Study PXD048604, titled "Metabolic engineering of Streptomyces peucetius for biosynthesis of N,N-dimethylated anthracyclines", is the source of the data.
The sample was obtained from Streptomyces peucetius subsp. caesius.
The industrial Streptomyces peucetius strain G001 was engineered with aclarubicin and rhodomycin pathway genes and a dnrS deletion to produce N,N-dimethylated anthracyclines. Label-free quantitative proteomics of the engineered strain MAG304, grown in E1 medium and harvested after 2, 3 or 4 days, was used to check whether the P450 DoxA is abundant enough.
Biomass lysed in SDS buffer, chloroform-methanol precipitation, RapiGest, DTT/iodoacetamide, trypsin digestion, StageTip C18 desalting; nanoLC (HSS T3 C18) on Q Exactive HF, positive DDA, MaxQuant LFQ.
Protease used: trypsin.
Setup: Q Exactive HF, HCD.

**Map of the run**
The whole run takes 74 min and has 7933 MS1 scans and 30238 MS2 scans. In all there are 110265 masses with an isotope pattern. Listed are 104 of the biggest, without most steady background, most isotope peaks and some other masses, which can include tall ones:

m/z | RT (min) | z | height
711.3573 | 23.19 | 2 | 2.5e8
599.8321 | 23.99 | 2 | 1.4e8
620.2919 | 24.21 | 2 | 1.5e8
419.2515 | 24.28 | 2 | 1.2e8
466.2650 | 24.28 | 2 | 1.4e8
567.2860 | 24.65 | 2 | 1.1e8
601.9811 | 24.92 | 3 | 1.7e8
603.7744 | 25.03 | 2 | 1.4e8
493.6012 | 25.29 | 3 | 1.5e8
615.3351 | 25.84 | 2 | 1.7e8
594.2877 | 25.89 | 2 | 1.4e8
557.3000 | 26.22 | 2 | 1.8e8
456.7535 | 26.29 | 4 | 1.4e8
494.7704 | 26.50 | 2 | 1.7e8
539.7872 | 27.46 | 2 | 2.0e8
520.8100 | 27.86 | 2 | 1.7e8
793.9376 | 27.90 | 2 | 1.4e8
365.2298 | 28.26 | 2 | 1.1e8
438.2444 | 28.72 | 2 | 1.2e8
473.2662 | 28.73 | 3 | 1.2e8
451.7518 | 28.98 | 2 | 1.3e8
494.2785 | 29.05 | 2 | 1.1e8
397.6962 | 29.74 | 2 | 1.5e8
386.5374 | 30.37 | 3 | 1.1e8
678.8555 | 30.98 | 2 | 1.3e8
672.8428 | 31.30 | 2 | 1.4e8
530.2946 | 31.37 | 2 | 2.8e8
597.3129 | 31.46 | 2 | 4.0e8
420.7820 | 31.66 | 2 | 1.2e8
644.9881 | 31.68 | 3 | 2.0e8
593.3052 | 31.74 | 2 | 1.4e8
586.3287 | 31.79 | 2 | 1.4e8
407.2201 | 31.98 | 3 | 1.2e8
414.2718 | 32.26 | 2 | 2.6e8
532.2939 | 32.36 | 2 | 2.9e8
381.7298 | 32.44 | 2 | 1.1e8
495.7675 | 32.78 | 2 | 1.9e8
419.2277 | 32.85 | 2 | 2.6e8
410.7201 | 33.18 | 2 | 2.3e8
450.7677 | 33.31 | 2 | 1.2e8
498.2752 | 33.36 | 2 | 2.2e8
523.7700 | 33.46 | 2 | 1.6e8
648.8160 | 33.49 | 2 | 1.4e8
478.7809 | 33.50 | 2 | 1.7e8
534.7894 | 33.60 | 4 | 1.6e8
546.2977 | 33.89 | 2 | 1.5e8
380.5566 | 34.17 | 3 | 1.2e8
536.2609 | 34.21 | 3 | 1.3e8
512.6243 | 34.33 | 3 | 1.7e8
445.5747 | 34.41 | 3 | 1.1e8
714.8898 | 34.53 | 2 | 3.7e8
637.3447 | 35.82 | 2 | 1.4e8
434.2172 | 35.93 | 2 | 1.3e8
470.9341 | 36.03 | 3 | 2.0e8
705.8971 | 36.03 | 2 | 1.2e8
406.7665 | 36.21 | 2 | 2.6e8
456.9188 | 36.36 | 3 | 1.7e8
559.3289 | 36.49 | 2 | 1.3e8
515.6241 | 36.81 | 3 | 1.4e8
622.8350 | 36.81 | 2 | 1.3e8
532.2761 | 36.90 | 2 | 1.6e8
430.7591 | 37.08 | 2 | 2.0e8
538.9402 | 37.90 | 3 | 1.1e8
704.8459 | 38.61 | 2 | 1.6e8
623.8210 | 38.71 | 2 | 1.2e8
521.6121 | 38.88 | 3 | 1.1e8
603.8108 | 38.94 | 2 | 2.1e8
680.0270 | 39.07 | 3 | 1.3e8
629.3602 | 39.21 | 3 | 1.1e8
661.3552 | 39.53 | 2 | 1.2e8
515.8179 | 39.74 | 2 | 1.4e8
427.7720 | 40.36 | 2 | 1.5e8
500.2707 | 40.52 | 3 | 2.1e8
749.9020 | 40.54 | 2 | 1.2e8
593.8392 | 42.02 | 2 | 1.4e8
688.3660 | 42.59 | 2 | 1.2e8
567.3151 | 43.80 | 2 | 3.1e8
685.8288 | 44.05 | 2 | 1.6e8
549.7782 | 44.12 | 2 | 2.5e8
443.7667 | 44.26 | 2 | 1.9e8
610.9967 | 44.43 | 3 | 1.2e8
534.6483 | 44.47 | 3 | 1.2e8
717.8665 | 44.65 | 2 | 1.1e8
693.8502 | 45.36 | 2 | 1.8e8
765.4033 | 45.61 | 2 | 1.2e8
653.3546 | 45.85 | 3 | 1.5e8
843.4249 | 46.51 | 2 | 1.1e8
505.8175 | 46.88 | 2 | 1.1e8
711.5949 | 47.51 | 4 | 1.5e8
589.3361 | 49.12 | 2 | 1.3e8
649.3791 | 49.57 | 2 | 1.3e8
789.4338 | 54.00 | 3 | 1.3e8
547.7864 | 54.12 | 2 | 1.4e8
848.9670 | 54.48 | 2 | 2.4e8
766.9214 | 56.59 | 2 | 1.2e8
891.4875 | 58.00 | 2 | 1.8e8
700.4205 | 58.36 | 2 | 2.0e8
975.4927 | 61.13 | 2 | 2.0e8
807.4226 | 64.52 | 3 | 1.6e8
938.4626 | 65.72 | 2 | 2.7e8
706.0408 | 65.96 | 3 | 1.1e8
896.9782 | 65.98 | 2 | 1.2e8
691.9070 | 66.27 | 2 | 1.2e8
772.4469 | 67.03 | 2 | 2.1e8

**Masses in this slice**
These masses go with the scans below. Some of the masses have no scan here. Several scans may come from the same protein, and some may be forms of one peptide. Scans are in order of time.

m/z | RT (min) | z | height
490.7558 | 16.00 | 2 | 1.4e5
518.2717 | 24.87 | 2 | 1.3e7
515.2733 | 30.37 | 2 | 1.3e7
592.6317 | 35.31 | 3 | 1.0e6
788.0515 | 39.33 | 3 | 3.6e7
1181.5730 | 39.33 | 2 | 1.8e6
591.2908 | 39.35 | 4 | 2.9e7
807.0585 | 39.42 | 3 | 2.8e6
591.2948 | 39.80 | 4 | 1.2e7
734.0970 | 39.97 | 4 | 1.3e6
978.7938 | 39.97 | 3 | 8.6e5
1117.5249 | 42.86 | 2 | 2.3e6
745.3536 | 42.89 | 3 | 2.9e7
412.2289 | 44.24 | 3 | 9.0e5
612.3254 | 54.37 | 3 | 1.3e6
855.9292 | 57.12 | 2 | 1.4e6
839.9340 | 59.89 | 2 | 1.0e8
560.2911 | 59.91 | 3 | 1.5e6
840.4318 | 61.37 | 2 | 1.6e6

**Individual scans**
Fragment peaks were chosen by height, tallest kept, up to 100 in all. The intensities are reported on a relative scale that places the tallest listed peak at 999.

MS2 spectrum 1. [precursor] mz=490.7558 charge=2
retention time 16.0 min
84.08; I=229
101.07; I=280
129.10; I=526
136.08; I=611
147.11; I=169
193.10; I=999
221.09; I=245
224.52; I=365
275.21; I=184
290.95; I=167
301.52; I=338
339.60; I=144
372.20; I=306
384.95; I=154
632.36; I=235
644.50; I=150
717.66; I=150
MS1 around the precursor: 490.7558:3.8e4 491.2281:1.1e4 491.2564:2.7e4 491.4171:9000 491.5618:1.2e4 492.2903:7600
Likeliest peptide: GYQEVEKK
Confidence in the match: near certain
From: ABC transporter substrate-binding protein (OGH68_23870, A0ABY6IDD0)
Ion assignments:
84.08: imm(K-NH3)
101.07: imm(Q)
129.10: y1-H2O
136.08: imm(Y)
147.11: y1
193.10: a2
221.09: b2
275.21: y2
372.20: y6-NH3++
632.36: y5

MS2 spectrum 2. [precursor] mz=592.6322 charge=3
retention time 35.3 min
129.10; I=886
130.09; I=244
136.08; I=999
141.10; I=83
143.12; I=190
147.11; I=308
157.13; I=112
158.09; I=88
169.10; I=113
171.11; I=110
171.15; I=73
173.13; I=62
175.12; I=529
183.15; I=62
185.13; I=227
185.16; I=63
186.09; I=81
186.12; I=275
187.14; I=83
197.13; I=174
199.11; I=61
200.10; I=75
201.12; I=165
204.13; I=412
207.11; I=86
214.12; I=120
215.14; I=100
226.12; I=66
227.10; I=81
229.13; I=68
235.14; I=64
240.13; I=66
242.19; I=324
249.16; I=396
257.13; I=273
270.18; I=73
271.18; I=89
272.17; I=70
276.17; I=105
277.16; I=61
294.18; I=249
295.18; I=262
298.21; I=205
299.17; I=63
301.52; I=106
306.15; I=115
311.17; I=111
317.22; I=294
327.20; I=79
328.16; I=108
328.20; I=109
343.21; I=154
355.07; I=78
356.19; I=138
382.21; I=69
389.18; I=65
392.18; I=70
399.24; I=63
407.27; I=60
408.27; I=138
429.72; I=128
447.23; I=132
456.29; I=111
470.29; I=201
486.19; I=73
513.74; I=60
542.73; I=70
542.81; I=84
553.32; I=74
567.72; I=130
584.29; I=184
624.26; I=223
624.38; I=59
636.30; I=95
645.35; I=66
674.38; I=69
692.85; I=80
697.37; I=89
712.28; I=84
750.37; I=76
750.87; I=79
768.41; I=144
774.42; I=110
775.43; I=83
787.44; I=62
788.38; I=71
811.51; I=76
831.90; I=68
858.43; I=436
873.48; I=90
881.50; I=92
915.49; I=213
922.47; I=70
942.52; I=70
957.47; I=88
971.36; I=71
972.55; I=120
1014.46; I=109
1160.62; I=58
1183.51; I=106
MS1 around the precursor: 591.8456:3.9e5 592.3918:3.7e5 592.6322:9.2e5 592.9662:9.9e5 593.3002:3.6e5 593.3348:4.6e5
Likeliest peptide: LYDMGHRN[+0.9840]GSDIVIGK
Confidence in the match: likely
Ion assignments:
129.10: y1-H2O
130.09: y1-NH3
136.08: imm(Y)
147.11: y1
186.12: y2-H2O
204.13: y2
249.16: a2
270.18: VIG internal
277.16: b2
317.22: y3
392.18: b3
624.26: b11++
692.85: y13++
750.37: y14++
750.87: y14++ M+1
831.90: y15++

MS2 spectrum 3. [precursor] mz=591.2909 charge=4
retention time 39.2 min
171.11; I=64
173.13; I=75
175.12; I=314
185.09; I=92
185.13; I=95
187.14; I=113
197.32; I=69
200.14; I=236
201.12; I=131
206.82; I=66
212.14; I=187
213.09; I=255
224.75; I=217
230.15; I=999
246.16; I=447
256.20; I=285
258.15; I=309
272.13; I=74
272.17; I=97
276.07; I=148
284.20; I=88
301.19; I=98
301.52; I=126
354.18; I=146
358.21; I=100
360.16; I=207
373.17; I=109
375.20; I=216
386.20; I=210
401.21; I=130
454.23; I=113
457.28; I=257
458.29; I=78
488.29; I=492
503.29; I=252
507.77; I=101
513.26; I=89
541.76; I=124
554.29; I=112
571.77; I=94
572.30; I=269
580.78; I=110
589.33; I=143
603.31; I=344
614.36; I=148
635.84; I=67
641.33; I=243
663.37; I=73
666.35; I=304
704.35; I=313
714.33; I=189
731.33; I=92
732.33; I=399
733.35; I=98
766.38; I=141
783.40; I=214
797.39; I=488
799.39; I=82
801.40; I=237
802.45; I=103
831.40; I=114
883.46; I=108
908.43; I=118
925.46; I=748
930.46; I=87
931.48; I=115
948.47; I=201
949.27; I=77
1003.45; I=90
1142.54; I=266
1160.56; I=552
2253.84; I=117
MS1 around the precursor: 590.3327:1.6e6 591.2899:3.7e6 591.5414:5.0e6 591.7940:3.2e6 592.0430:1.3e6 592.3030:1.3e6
Likeliest peptide: KATGVDC[+57.0215]VGDAKPDFPTDLEAR
Confidence in the match: near certain
From: ABC transporter substrate-binding protein (OGH68_23870, A0ABY6IDD0)
Ion assignments:
175.12: y1
185.09: PD-CO internal
200.14: b2
213.09: PD internal
246.16: y2
258.15: TGV internal
272.13: GVD internal
276.07: DC[+57.0215] internal
301.19: b3
358.21: b4
360.16: PDF internal
373.17: TGVD internal
375.20: y3
401.21: y7++
457.28: b5
488.29: y4
554.29: b6-H2O
571.77: y10-H2O++
572.30: b6
580.78: y10++
603.31: y5
641.33: b13-H2O++
704.35: y6
714.33: b7-H2O
732.33: b7
766.38: y14++
783.40: y7-H2O
801.40: y7
831.40: b8
930.46: y8-H2O
948.47: y8
1003.45: b10
1142.54: y10-H2O
1160.56: y10

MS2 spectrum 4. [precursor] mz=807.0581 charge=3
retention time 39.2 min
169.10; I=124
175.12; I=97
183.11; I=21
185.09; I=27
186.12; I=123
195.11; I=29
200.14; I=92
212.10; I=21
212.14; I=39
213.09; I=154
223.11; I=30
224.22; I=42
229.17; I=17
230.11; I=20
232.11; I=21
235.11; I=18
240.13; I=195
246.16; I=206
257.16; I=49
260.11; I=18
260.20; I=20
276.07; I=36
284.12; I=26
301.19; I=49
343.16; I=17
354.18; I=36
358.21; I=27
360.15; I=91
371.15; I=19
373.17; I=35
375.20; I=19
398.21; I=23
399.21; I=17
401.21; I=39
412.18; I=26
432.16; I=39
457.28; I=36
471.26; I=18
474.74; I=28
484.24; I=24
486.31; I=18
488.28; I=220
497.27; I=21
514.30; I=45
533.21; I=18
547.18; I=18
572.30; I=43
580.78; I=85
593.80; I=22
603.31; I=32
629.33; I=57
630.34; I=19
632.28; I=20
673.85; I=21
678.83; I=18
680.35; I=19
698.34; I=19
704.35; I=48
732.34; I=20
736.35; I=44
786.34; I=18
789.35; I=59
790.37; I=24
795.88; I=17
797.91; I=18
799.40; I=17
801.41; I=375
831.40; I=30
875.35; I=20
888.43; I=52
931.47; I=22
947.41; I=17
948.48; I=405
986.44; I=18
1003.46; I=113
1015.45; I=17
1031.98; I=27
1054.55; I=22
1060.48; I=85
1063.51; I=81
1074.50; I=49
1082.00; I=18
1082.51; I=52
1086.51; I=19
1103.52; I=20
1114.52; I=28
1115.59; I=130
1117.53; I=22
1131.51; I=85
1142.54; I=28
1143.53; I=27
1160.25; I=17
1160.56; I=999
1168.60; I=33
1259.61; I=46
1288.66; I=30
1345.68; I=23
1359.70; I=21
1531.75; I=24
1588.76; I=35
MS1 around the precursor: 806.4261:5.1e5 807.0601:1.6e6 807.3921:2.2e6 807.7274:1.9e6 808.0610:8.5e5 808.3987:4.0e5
Relative to scan 3, the neutral mass is about 57.02 Da heavier. The peaks in common include scan 3's y4, y5, y6, y7, y7++, y8, y10 and y10++. Moved by the same mass: scan 3's b2 to 257.16, b3 to 358.21, b5 to 514.30, b6 to 629.33, b7 to 789.35.
Likeliest peptide: [+57.0215]-KATGVDC[+57.0215]VGDAKPDFPTDLEAR
Confidence in the match: toss-up
Could also be: K[+57.0215]ATGVDC[+57.0215]VGDAKPDFPTDLEAR, long shot
The fragments leave the site open.
From: ABC transporter substrate-binding protein (OGH68_23870, A0ABY6IDD0), if the peptide is right
Ion assignments (first sequence):
175.12: y1
185.09: PD-CO internal
186.12: b1
200.14: AK internal
212.10: ATG-H2O internal
213.09: PD internal
229.17: a2
230.11: ATG internal
232.11: C[+57.0215]V-CO internal
240.13: b2-NH3
246.16: y2
257.16: b2
260.11: C[+57.0215]V internal
276.07: DC[+57.0215] internal
343.16: VGDA internal
358.21: b3
360.15: PDF internal
373.17: TGVD internal
375.20: y3
398.21: b4-NH3
401.21: y7++
432.16: GVDC[+57.0215] internal
471.26: y4-NH3
474.74: y8++
486.31: a5
488.28: y4
497.27: b5-NH3
514.30: b5
580.78: y10++
603.31: y5
629.33: b6
678.83: b13++
680.35: y12++
704.35: y6
736.35: b14++
789.35: b7
801.41: y7
888.43: b8
948.48: y8
1060.48: b10
1063.51: y9
1082.00: y20++
1103.52: a11
1114.52: b21-NH3++
1117.53: y21++
1131.51: b11
1142.54: y10-H2O
1143.53: y10-NH3
1160.56: y10
1259.61: b12
1288.66: y11
1359.70: y12
1531.75: y14

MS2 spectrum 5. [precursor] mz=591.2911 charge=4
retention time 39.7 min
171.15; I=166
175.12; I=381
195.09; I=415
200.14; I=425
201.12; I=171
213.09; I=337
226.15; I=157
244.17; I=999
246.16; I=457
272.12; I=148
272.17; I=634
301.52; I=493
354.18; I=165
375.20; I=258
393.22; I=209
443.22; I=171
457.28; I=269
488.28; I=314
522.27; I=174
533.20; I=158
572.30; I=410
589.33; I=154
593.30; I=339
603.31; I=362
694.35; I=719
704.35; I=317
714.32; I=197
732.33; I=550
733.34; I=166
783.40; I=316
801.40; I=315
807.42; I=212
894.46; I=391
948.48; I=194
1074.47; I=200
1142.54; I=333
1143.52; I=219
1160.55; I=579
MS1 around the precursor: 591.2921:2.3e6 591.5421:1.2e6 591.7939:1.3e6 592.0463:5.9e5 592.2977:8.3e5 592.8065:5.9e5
Same precursor as scan 3. Recurring here: scan 3's y2, y3, y4, y5, y6, y7, y8 and y10.
Likeliest peptide: KATGVDC[+57.0215]VGDAKPDFPTDLEAR
Confidence in the match: near certain
From: ABC transporter substrate-binding protein (OGH68_23870, A0ABY6IDD0)
Ion assignments:
175.12: y1
200.14: b2
213.09: PD internal
226.15: KP internal
246.16: y2
272.12: GVD internal
375.20: y3
457.28: b5
488.28: y4
572.30: b6
603.31: y5
704.35: y6
714.32: b7-H2O
732.33: b7
783.40: y7-H2O
801.40: y7
948.48: y8
1074.47: b11
1142.54: y10-H2O
1143.52: y10-NH3
1160.55: y10

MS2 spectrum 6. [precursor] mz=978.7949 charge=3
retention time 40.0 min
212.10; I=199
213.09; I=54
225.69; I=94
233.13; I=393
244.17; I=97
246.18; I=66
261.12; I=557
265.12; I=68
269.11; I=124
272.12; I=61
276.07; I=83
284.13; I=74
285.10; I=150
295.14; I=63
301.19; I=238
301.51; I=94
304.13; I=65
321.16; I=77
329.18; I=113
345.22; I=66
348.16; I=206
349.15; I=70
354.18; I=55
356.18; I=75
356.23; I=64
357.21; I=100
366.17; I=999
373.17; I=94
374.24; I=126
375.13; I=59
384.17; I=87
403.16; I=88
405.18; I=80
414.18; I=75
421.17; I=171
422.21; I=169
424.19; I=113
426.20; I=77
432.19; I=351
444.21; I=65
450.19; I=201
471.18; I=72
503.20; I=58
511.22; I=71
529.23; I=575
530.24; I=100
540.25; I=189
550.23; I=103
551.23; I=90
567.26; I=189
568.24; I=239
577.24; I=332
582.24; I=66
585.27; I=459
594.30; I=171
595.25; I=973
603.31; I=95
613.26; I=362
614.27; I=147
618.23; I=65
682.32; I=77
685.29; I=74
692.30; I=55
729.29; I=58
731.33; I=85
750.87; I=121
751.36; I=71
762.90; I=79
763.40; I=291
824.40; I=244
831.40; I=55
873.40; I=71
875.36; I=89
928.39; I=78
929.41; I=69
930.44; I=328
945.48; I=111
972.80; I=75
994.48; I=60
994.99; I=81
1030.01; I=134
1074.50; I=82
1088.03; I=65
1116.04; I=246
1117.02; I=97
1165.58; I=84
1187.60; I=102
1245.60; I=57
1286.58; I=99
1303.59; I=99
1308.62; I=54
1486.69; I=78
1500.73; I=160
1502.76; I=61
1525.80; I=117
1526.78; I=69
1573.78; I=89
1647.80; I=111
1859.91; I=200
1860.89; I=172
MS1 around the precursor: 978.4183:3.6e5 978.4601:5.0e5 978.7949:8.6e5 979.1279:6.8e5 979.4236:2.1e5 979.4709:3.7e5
Likeliest peptide: ATGVDC[+57.0215]VGDAKPDFPTDLEARDNDQVK selected as M+1
Confidence in the match: near certain
From: ABC transporter substrate-binding protein (OGH68_23870, A0ABY6IDD0)
Ion assignments:
212.10: b3-H2O
246.18: y2
272.12: GVD internal
301.19: a4
329.18: b4
356.23: y3-H2O
357.21: y3-NH3
373.17: TGVD internal
374.24: y3
375.13: VDC[+57.0215] internal
426.20: b5-H2O
444.21: b5
529.23: b11-NH3++
594.30: y10++
603.31: y5
685.29: b7-H2O
750.87: y13++
824.40: y14++
873.40: y15-NH3++
875.36: b9
928.39: b10-H2O
930.44: b18++
945.48: y8
972.80: parent-NH3+++
994.48: y17++
994.99: y17++ M+1
1030.01: y18++
1074.50: b11
1116.04: y20++
1165.58: y21++
1187.60: y10
1245.60: y22++
1286.58: b13
1500.73: y13
1647.80: y14
1859.91: y16

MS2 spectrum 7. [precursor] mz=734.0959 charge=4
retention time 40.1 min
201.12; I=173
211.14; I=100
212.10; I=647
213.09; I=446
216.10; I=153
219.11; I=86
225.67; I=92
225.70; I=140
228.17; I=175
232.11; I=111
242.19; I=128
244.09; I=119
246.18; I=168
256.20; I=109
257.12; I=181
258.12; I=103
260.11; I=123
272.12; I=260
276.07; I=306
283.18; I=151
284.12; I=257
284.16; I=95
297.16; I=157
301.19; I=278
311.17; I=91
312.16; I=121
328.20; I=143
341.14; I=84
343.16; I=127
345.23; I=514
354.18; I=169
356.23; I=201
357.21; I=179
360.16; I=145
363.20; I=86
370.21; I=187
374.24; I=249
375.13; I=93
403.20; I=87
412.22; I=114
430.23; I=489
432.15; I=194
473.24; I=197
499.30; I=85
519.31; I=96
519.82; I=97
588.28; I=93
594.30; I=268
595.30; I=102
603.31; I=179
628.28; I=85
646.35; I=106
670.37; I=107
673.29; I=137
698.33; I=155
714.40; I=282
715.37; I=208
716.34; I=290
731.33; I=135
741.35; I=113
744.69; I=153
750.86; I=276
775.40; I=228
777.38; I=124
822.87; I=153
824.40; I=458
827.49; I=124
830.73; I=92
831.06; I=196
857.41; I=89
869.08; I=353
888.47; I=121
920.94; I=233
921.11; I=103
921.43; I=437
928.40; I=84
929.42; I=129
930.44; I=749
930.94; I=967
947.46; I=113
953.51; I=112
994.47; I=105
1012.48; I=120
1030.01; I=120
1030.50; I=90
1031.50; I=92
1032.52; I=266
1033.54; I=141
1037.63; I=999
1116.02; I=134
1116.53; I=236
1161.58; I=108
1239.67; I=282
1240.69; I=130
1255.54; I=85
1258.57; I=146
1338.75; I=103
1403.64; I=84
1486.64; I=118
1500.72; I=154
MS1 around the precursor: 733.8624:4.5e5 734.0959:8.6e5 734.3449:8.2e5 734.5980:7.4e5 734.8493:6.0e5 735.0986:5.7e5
Likeliest peptide: ATGVDC[+57.0215]VGDAKPDFPTDLEARDNDQVK
Confidence in the match: near certain
From: ABC transporter substrate-binding protein (OGH68_23870, A0ABY6IDD0)
Ion assignments:
212.10: b3-H2O
228.17: y2-H2O
244.09: GDA internal
246.18: y2
272.12: GVD internal
311.17: b4-H2O
343.16: DQV internal
356.23: y3-H2O
357.21: y3-NH3
360.16: PDF internal
374.24: y3
375.13: VDC[+57.0215] internal
412.22: DAKP internal
432.15: GVDC[+57.0215] internal
473.24: y8++
588.28: y15+++
594.30: y10++
603.31: y5
716.34: y26++++
750.86: y13++
777.38: y21+++
824.40: y14++
830.73: y22+++
857.41: y7-NH3
869.08: y23+++
921.11: y25+++
921.43: b18-H2O++
928.40: b10-H2O
930.44: b18++
930.94: b18++ M+1
994.47: y17++
1030.01: y18++
1116.02: y20++
1116.53: y20++ M+1
1500.72: y13

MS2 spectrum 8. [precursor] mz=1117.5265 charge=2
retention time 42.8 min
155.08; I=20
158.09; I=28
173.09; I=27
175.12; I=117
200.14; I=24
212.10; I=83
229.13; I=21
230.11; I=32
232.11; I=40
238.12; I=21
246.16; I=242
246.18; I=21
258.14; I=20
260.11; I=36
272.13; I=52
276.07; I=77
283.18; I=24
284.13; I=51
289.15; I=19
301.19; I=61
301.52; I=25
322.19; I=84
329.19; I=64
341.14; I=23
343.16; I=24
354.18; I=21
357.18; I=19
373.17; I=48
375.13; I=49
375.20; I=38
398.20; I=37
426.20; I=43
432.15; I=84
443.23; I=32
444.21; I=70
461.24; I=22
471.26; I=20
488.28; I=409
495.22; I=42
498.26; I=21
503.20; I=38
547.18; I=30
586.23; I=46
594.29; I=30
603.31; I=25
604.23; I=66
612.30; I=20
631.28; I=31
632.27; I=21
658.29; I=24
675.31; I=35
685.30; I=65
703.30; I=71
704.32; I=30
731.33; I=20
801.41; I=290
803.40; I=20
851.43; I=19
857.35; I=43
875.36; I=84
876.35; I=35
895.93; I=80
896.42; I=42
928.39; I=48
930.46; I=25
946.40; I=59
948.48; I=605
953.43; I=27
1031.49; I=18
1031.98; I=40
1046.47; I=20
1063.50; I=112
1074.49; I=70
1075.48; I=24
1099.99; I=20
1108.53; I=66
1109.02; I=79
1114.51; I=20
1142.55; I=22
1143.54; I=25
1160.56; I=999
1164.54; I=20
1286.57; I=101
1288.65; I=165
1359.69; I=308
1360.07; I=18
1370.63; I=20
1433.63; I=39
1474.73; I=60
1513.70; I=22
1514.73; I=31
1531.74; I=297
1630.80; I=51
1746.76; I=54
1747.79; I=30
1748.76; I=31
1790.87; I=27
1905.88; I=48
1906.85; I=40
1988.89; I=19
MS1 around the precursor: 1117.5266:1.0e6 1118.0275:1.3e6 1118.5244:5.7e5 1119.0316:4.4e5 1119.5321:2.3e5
Against scan 3, the neutral mass is about 128.10 Da lighter. Shared peaks include that scan's y1, y2, y3, y4, y5, y7, y8 and y10. Shifted by that mass: scan 3's b3 to 173.09 (b2 here), b4 to 230.11 (b3 here), b5 to 329.19 (b4 here), b6 to 444.21 (b5 here), b7 to 604.23 (b6 here).
Likeliest peptide: ATGVDC[+57.0215]VGDAKPDFPTDLEAR
Confidence in the match: near certain
From: ABC transporter substrate-binding protein (OGH68_23870, A0ABY6IDD0)
Ion assignments:
155.08: b2-H2O
158.09: y1-NH3
173.09: b2
175.12: y1
200.14: AK internal
212.10: b3-H2O
229.13: y2-NH3
230.11: b3
232.11: C[+57.0215]V-CO internal
246.16: y2
258.14: TGV internal
260.11: C[+57.0215]V internal
272.13: GVD internal
276.07: DC[+57.0215] internal
301.19: a4
329.19: b4
343.16: VGDA internal
373.17: TGVD internal
375.13: VDC[+57.0215] internal
375.20: y3
426.20: b5-H2O
432.15: GVDC[+57.0215] internal
444.21: b5
471.26: y4-NH3
488.28: y4
586.23: b6-H2O
603.31: y5
604.23: b6
675.31: a7
685.30: b7-H2O
703.30: b7
801.41: y7
857.35: b9-H2O
875.36: b9
895.93: y16++
928.39: b10-H2O
930.46: y8-H2O
946.40: b10
948.48: y8
953.43: y17++
1031.49: y19++
1046.47: y9-NH3
1063.50: y9
1074.49: b11
1108.53: parent-H2O++
1109.02: parent-NH3++
1142.55: y10-H2O
1143.54: y10-NH3
1160.56: y10
1286.57: b13
1288.65: y11
1359.69: y12
1433.63: b14
1474.73: y13
1514.73: y14-NH3
1531.74: y14
1630.80: y15
1746.76: b17
1790.87: y16
1905.88: y17
1988.89: b19

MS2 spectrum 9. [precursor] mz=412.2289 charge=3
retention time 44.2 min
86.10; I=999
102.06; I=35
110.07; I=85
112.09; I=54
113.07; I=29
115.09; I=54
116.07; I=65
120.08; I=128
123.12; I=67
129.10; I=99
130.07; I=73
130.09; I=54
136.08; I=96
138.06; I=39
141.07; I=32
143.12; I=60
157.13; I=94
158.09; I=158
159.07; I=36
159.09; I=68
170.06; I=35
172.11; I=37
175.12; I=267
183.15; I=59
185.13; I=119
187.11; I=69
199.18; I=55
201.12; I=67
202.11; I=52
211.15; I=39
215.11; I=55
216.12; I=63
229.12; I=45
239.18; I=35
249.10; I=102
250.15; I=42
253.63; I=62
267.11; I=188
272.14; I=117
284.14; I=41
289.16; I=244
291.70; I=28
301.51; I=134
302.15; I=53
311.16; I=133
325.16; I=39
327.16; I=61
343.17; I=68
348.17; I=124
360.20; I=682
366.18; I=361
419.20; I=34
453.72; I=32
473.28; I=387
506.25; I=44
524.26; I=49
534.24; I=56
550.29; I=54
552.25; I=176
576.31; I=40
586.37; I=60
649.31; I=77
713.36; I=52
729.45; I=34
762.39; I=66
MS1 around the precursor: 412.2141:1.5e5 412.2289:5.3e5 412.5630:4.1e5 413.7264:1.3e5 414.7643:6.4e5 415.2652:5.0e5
Likeliest peptide: EHVWPLIAGGR
Confidence in the match: near certain
Ion assignments:
86.10: imm(L/I)
102.06: a1
110.07: imm(H)
112.09: imm(R-NH3)
157.13: IA-CO internal
158.09: y1-NH3
159.09: imm(W)
175.12: y1
183.15: PL-CO internal
185.13: IA internal
211.15: PL internal
215.11: y2-NH3
249.10: b2-H2O
267.11: b2
272.14: y3-NH3
284.14: WP internal
289.16: y3
325.16: b5++
343.17: y4-NH3
348.17: b3-H2O
360.20: y4
366.18: b3
473.28: y5
524.26: a4
534.24: b4-H2O
552.25: b4
586.37: y6
649.31: b5
762.39: b6

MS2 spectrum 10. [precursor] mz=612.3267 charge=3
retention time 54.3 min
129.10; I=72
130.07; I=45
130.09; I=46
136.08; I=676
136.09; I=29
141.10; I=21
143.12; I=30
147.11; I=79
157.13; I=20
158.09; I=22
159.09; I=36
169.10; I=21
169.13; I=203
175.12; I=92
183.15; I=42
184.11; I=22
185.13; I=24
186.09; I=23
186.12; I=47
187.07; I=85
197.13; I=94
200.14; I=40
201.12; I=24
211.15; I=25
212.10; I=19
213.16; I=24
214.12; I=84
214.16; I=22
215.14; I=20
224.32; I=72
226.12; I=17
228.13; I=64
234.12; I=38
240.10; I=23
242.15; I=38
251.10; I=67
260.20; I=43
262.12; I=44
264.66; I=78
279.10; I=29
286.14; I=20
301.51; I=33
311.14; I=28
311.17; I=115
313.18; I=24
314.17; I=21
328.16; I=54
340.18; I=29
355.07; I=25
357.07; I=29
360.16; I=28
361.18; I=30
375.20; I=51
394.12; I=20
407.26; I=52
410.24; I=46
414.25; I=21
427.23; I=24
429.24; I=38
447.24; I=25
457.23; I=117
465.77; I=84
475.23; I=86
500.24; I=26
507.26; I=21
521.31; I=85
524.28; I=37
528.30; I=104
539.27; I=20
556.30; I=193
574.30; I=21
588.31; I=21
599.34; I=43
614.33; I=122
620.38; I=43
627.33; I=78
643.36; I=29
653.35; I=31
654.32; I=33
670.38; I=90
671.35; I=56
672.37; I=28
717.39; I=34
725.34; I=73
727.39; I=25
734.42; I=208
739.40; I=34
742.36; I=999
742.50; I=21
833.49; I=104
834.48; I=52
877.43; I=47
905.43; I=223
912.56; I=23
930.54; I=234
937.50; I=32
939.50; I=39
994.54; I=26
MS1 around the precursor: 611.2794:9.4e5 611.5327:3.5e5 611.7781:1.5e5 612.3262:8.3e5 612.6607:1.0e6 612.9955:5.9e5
Likeliest peptide: RGGWVADYPVNVNFIK
Confidence in the match: near certain
From: ABC transporter substrate-binding protein (OGH68_23870, A0ABY6IDD0)
Ion assignments:
129.10: y1-H2O
130.09: y1-NH3
136.08: imm(Y)
147.11: y1
159.09: imm(W)
169.13: PV-CO internal
186.12: VN-CO internal
187.07: AD internal
197.13: PV internal
214.12: VN internal
234.12: NF-CO internal
251.10: DY-CO internal
260.20: y2
262.12: NF internal
279.10: DY internal
286.14: VAD internal
311.17: PVN internal
313.18: VNV internal
314.17: b6++
328.16: NVN internal
361.18: VNF internal
375.20: NFI internal
407.26: y3
410.24: PVNV internal
429.24: a4
457.23: b4
465.77: y8++
475.23: NVNF internal
521.31: y4
524.28: PVNVN internal
528.30: a5
539.27: b5-NH3
556.30: b5
620.38: y5
627.33: b6
671.35: PVNVNF internal
717.39: y6-NH3
725.34: b7-NH3
734.42: y6
742.36: b7
833.49: y7
877.43: a8
905.43: b8
930.54: y8

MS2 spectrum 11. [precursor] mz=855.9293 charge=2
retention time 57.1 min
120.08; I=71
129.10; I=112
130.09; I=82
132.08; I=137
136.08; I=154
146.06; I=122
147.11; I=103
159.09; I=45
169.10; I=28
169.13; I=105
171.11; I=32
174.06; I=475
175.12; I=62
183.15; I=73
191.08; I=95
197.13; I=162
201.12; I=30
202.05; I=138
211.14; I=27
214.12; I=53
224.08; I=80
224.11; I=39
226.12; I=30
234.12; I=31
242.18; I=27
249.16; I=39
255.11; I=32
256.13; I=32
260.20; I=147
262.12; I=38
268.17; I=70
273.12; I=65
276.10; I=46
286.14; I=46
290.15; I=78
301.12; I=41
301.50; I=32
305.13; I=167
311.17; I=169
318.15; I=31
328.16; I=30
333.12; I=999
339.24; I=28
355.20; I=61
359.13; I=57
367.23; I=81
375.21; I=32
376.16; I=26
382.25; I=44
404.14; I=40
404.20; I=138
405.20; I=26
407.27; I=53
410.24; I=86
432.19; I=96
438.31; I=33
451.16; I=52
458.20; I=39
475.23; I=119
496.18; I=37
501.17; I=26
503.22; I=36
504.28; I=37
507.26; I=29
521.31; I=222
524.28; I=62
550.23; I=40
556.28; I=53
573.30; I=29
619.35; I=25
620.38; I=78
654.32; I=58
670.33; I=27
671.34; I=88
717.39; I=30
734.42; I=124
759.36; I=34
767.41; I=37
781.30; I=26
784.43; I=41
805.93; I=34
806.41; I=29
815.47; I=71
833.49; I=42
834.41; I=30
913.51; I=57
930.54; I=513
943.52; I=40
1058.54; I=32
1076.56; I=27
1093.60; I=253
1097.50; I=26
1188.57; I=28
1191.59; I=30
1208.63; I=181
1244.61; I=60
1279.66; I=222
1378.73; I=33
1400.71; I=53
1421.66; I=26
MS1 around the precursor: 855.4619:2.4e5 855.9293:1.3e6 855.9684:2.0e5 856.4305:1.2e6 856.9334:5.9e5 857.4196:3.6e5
Relative to scan 10, the neutral mass is about 124.11 Da lighter. The peaks in common include that scan's y1, y2, y3, y4, y5, y6, y7 and y8. Shifted by that mass: scan 10's b4 to 333.12 (b3 here), b5 to 432.19 (b4 here), b6 to 503.22 (b5 here).
Likeliest peptide: GGW[+31.9898]VADYPVNVNFIK
Confidence in the match: very likely
From: ABC transporter substrate-binding protein (OGH68_23870, A0ABY6IDD0)
Ion assignments:
120.08: imm(F)
129.10: y1-H2O
130.09: y1-NH3
136.08: imm(Y)
147.11: y1
159.09: imm(W)
169.13: PV-CO internal
171.11: VA internal
197.13: PV internal
214.12: VN internal
234.12: NF-CO internal
242.18: y2-H2O
260.20: y2
262.12: NF internal
276.10: GW[+31.9898] internal
286.14: VAD internal
290.15: W[+31.9898]V-CO internal
305.13: a3
311.17: PVN internal
318.15: W[+31.9898]V internal
328.16: NVN internal
333.12: b3
407.27: y3
410.24: PVNV internal
432.19: b4
475.23: a5
503.22: b5
504.28: y4-NH3
521.31: y4
524.28: PVNVN internal
620.38: y5
717.39: y6-NH3
734.42: y6
833.49: y7
913.51: y8-NH3
930.54: y8
1093.60: y9
1208.63: y10
1279.66: y11
1378.73: y12

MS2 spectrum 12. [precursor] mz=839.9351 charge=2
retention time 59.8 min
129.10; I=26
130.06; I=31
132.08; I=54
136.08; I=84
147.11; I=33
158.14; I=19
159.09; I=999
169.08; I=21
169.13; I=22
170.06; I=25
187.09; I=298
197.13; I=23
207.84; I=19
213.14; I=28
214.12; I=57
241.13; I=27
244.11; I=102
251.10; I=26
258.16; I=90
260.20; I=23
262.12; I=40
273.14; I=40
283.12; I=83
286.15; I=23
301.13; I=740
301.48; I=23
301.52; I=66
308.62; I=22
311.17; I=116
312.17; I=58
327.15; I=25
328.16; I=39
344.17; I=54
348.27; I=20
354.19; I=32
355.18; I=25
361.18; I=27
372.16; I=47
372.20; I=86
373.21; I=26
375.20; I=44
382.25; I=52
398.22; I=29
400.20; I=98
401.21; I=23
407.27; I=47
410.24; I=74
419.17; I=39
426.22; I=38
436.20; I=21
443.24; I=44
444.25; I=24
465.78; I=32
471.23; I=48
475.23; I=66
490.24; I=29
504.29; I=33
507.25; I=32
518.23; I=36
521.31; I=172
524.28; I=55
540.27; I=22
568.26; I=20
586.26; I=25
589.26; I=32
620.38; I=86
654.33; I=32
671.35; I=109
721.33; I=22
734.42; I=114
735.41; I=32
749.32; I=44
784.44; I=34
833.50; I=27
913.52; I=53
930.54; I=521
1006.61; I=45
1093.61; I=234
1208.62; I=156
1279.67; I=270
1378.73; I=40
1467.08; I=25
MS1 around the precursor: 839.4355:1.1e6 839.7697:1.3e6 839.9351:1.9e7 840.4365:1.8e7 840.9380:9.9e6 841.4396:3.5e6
Against scan 11, this peptide measures about 31.99 Da lighter. Shared peaks include that scan's y5, y6, y7, y8, y9, y10, y11 and y12. Moved by the same mass: that scan's b3 to 301.13, b4 to 400.20, b5 to 471.23.
Likeliest peptide: GGWVADYPVNVNFIK
Confidence in the match: near certain
From: ABC transporter substrate-binding protein (OGH68_23870, A0ABY6IDD0)
Ion assignments:
129.10: y1-H2O
136.08: imm(Y)
147.11: y1
159.09: imm(W)
169.13: PV-CO internal
197.13: PV internal
214.12: VN internal
244.11: GW internal
260.20: y2
262.12: NF internal
273.14: a3
283.12: b3-H2O
301.13: b3
311.17: PVN internal
361.18: VNF internal
372.20: a4
375.20: NFI internal
400.20: b4
407.27: y3
410.24: PVNV internal
443.24: a5
465.78: y8++
471.23: b5
475.23: NVNF internal
504.29: y4-NH3
521.31: y4
524.28: PVNVN internal
568.26: b6-H2O
586.26: b6
620.38: y5
671.35: PVNVNF internal
721.33: a7
734.42: y6
749.32: b7
833.50: y7
913.52: y8-NH3
930.54: y8
1093.61: y9
1208.62: y10
1279.67: y11
1378.73: y12

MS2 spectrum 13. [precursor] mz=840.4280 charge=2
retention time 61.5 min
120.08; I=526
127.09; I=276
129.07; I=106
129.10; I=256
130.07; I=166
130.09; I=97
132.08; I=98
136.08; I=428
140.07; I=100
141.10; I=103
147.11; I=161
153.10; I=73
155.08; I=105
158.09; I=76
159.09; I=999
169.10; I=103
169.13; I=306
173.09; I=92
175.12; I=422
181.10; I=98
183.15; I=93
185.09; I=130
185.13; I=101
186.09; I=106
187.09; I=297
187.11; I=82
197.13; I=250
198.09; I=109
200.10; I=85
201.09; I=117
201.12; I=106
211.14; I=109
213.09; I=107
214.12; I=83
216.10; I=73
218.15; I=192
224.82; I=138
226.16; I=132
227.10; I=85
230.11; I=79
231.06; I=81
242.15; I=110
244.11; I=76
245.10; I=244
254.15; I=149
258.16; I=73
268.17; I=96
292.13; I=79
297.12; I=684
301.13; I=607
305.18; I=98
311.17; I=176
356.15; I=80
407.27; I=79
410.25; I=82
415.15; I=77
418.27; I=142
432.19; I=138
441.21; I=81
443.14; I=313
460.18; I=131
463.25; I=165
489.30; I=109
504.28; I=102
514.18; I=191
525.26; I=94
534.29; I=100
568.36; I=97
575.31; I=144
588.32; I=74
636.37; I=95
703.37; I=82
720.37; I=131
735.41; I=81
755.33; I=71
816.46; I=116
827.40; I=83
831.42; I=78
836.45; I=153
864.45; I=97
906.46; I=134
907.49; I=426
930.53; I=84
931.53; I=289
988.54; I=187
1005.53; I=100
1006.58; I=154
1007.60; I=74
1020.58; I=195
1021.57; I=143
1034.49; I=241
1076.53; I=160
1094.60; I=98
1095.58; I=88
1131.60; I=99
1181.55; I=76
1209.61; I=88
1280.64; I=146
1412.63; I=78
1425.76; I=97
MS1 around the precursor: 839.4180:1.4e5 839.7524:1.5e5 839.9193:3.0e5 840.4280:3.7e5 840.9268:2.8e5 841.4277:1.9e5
Relative to scan 12, the neutral mass is about 0.99 Da heavier. Recurring here: that scan's b3, y1 and y3. Moved by the same mass: scan 12's y6 to 735.41, y8 to 931.53, y9 to 1094.60, y10 to 1209.61, y11 to 1280.64.
Likeliest peptide: GGWVADYPVN[+0.9840]VNFIK
Confidence in the match: toss-up
Could also be: GGWVADYPVNVN[+0.9840]FIK, long shot
The fragments leave the site open.
From: ABC transporter substrate-binding protein (OGH68_23870, A0ABY6IDD0)
Ion assignments (first sequence):
120.08: imm(F)
129.10: y1-H2O
130.09: y1-NH3
136.08: imm(Y)
147.11: y1
159.09: imm(W)
301.13: b3
407.27: y3
504.28: y4-NH3
525.26: PVN[+0.9840]VN internal
735.41: y6
831.42: parent-H2O++
931.53: y8
1094.60: y9
1209.61: y10
1280.64: y11
Probably co-isolated: QTDDAQLAEAFASLAK (2+, m/z 839.92): y2 218.15, b2 230.11, y4 418.27, y5 489.30, y6 636.37, y9 907.49, y10 1020.58

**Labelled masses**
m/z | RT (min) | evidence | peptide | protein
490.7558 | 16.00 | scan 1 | GYQEVEKK | ABC transporter substrate-binding protein (A0ABY6IDD0)
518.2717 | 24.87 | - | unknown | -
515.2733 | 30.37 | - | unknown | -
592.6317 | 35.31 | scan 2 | LYDMGHRN[+0.9840]GSDIVIGK (uncertain) | -
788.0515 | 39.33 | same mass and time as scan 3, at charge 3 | KATGVDC[+57.0215]VGDAKPDFPTDLEAR | ABC transporter substrate-binding protein (A0ABY6IDD0)
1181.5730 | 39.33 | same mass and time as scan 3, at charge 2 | KATGVDC[+57.0215]VGDAKPDFPTDLEAR | ABC transporter substrate-binding protein (A0ABY6IDD0)
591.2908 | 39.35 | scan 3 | KATGVDC[+57.0215]VGDAKPDFPTDLEAR | ABC transporter substrate-binding protein (A0ABY6IDD0)
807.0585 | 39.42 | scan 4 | [+57.0215]-KATGVDC[+57.0215]VGDAKPDFPTDLEAR (uncertain) | ABC transporter substrate-binding protein (A0ABY6IDD0), if the peptide is right
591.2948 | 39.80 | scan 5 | KATGVDC[+57.0215]VGDAKPDFPTDLEAR | ABC transporter substrate-binding protein (A0ABY6IDD0)
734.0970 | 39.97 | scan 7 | ATGVDC[+57.0215]VGDAKPDFPTDLEARDNDQVK | ABC transporter substrate-binding protein (A0ABY6IDD0)
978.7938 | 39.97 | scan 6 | ATGVDC[+57.0215]VGDAKPDFPTDLEARDNDQVK selected as M+1 | ABC transporter substrate-binding protein (A0ABY6IDD0)
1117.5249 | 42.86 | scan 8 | ATGVDC[+57.0215]VGDAKPDFPTDLEAR | ABC transporter substrate-binding protein (A0ABY6IDD0)
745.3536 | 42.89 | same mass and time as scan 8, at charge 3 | ATGVDC[+57.0215]VGDAKPDFPTDLEAR | ABC transporter substrate-binding protein (A0ABY6IDD0)
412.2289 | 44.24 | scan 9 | EHVWPLIAGGR | -
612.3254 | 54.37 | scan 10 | RGGWVADYPVNVNFIK | ABC transporter substrate-binding protein (A0ABY6IDD0)
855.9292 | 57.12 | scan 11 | GGW[+31.9898]VADYPVNVNFIK | ABC transporter substrate-binding protein (A0ABY6IDD0)
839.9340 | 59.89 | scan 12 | GGWVADYPVNVNFIK | ABC transporter substrate-binding protein (A0ABY6IDD0)
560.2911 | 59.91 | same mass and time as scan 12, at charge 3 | GGWVADYPVNVNFIK | ABC transporter substrate-binding protein (A0ABY6IDD0)
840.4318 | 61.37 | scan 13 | GGWVADYPVN[+0.9840]VNFIK (site uncertain) | ABC transporter substrate-binding protein (A0ABY6IDD0)

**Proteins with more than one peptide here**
- Scans 1, 3, 5, 6, 7, 8, 10, 11, 12 and 13: 6 peptides of ABC transporter substrate-binding protein (OGH68_23870, A0ABY6IDD0). These scans cover residues 405-432, 436-451 and 489-496 of its 538 residues. Scan 4 may belong here too.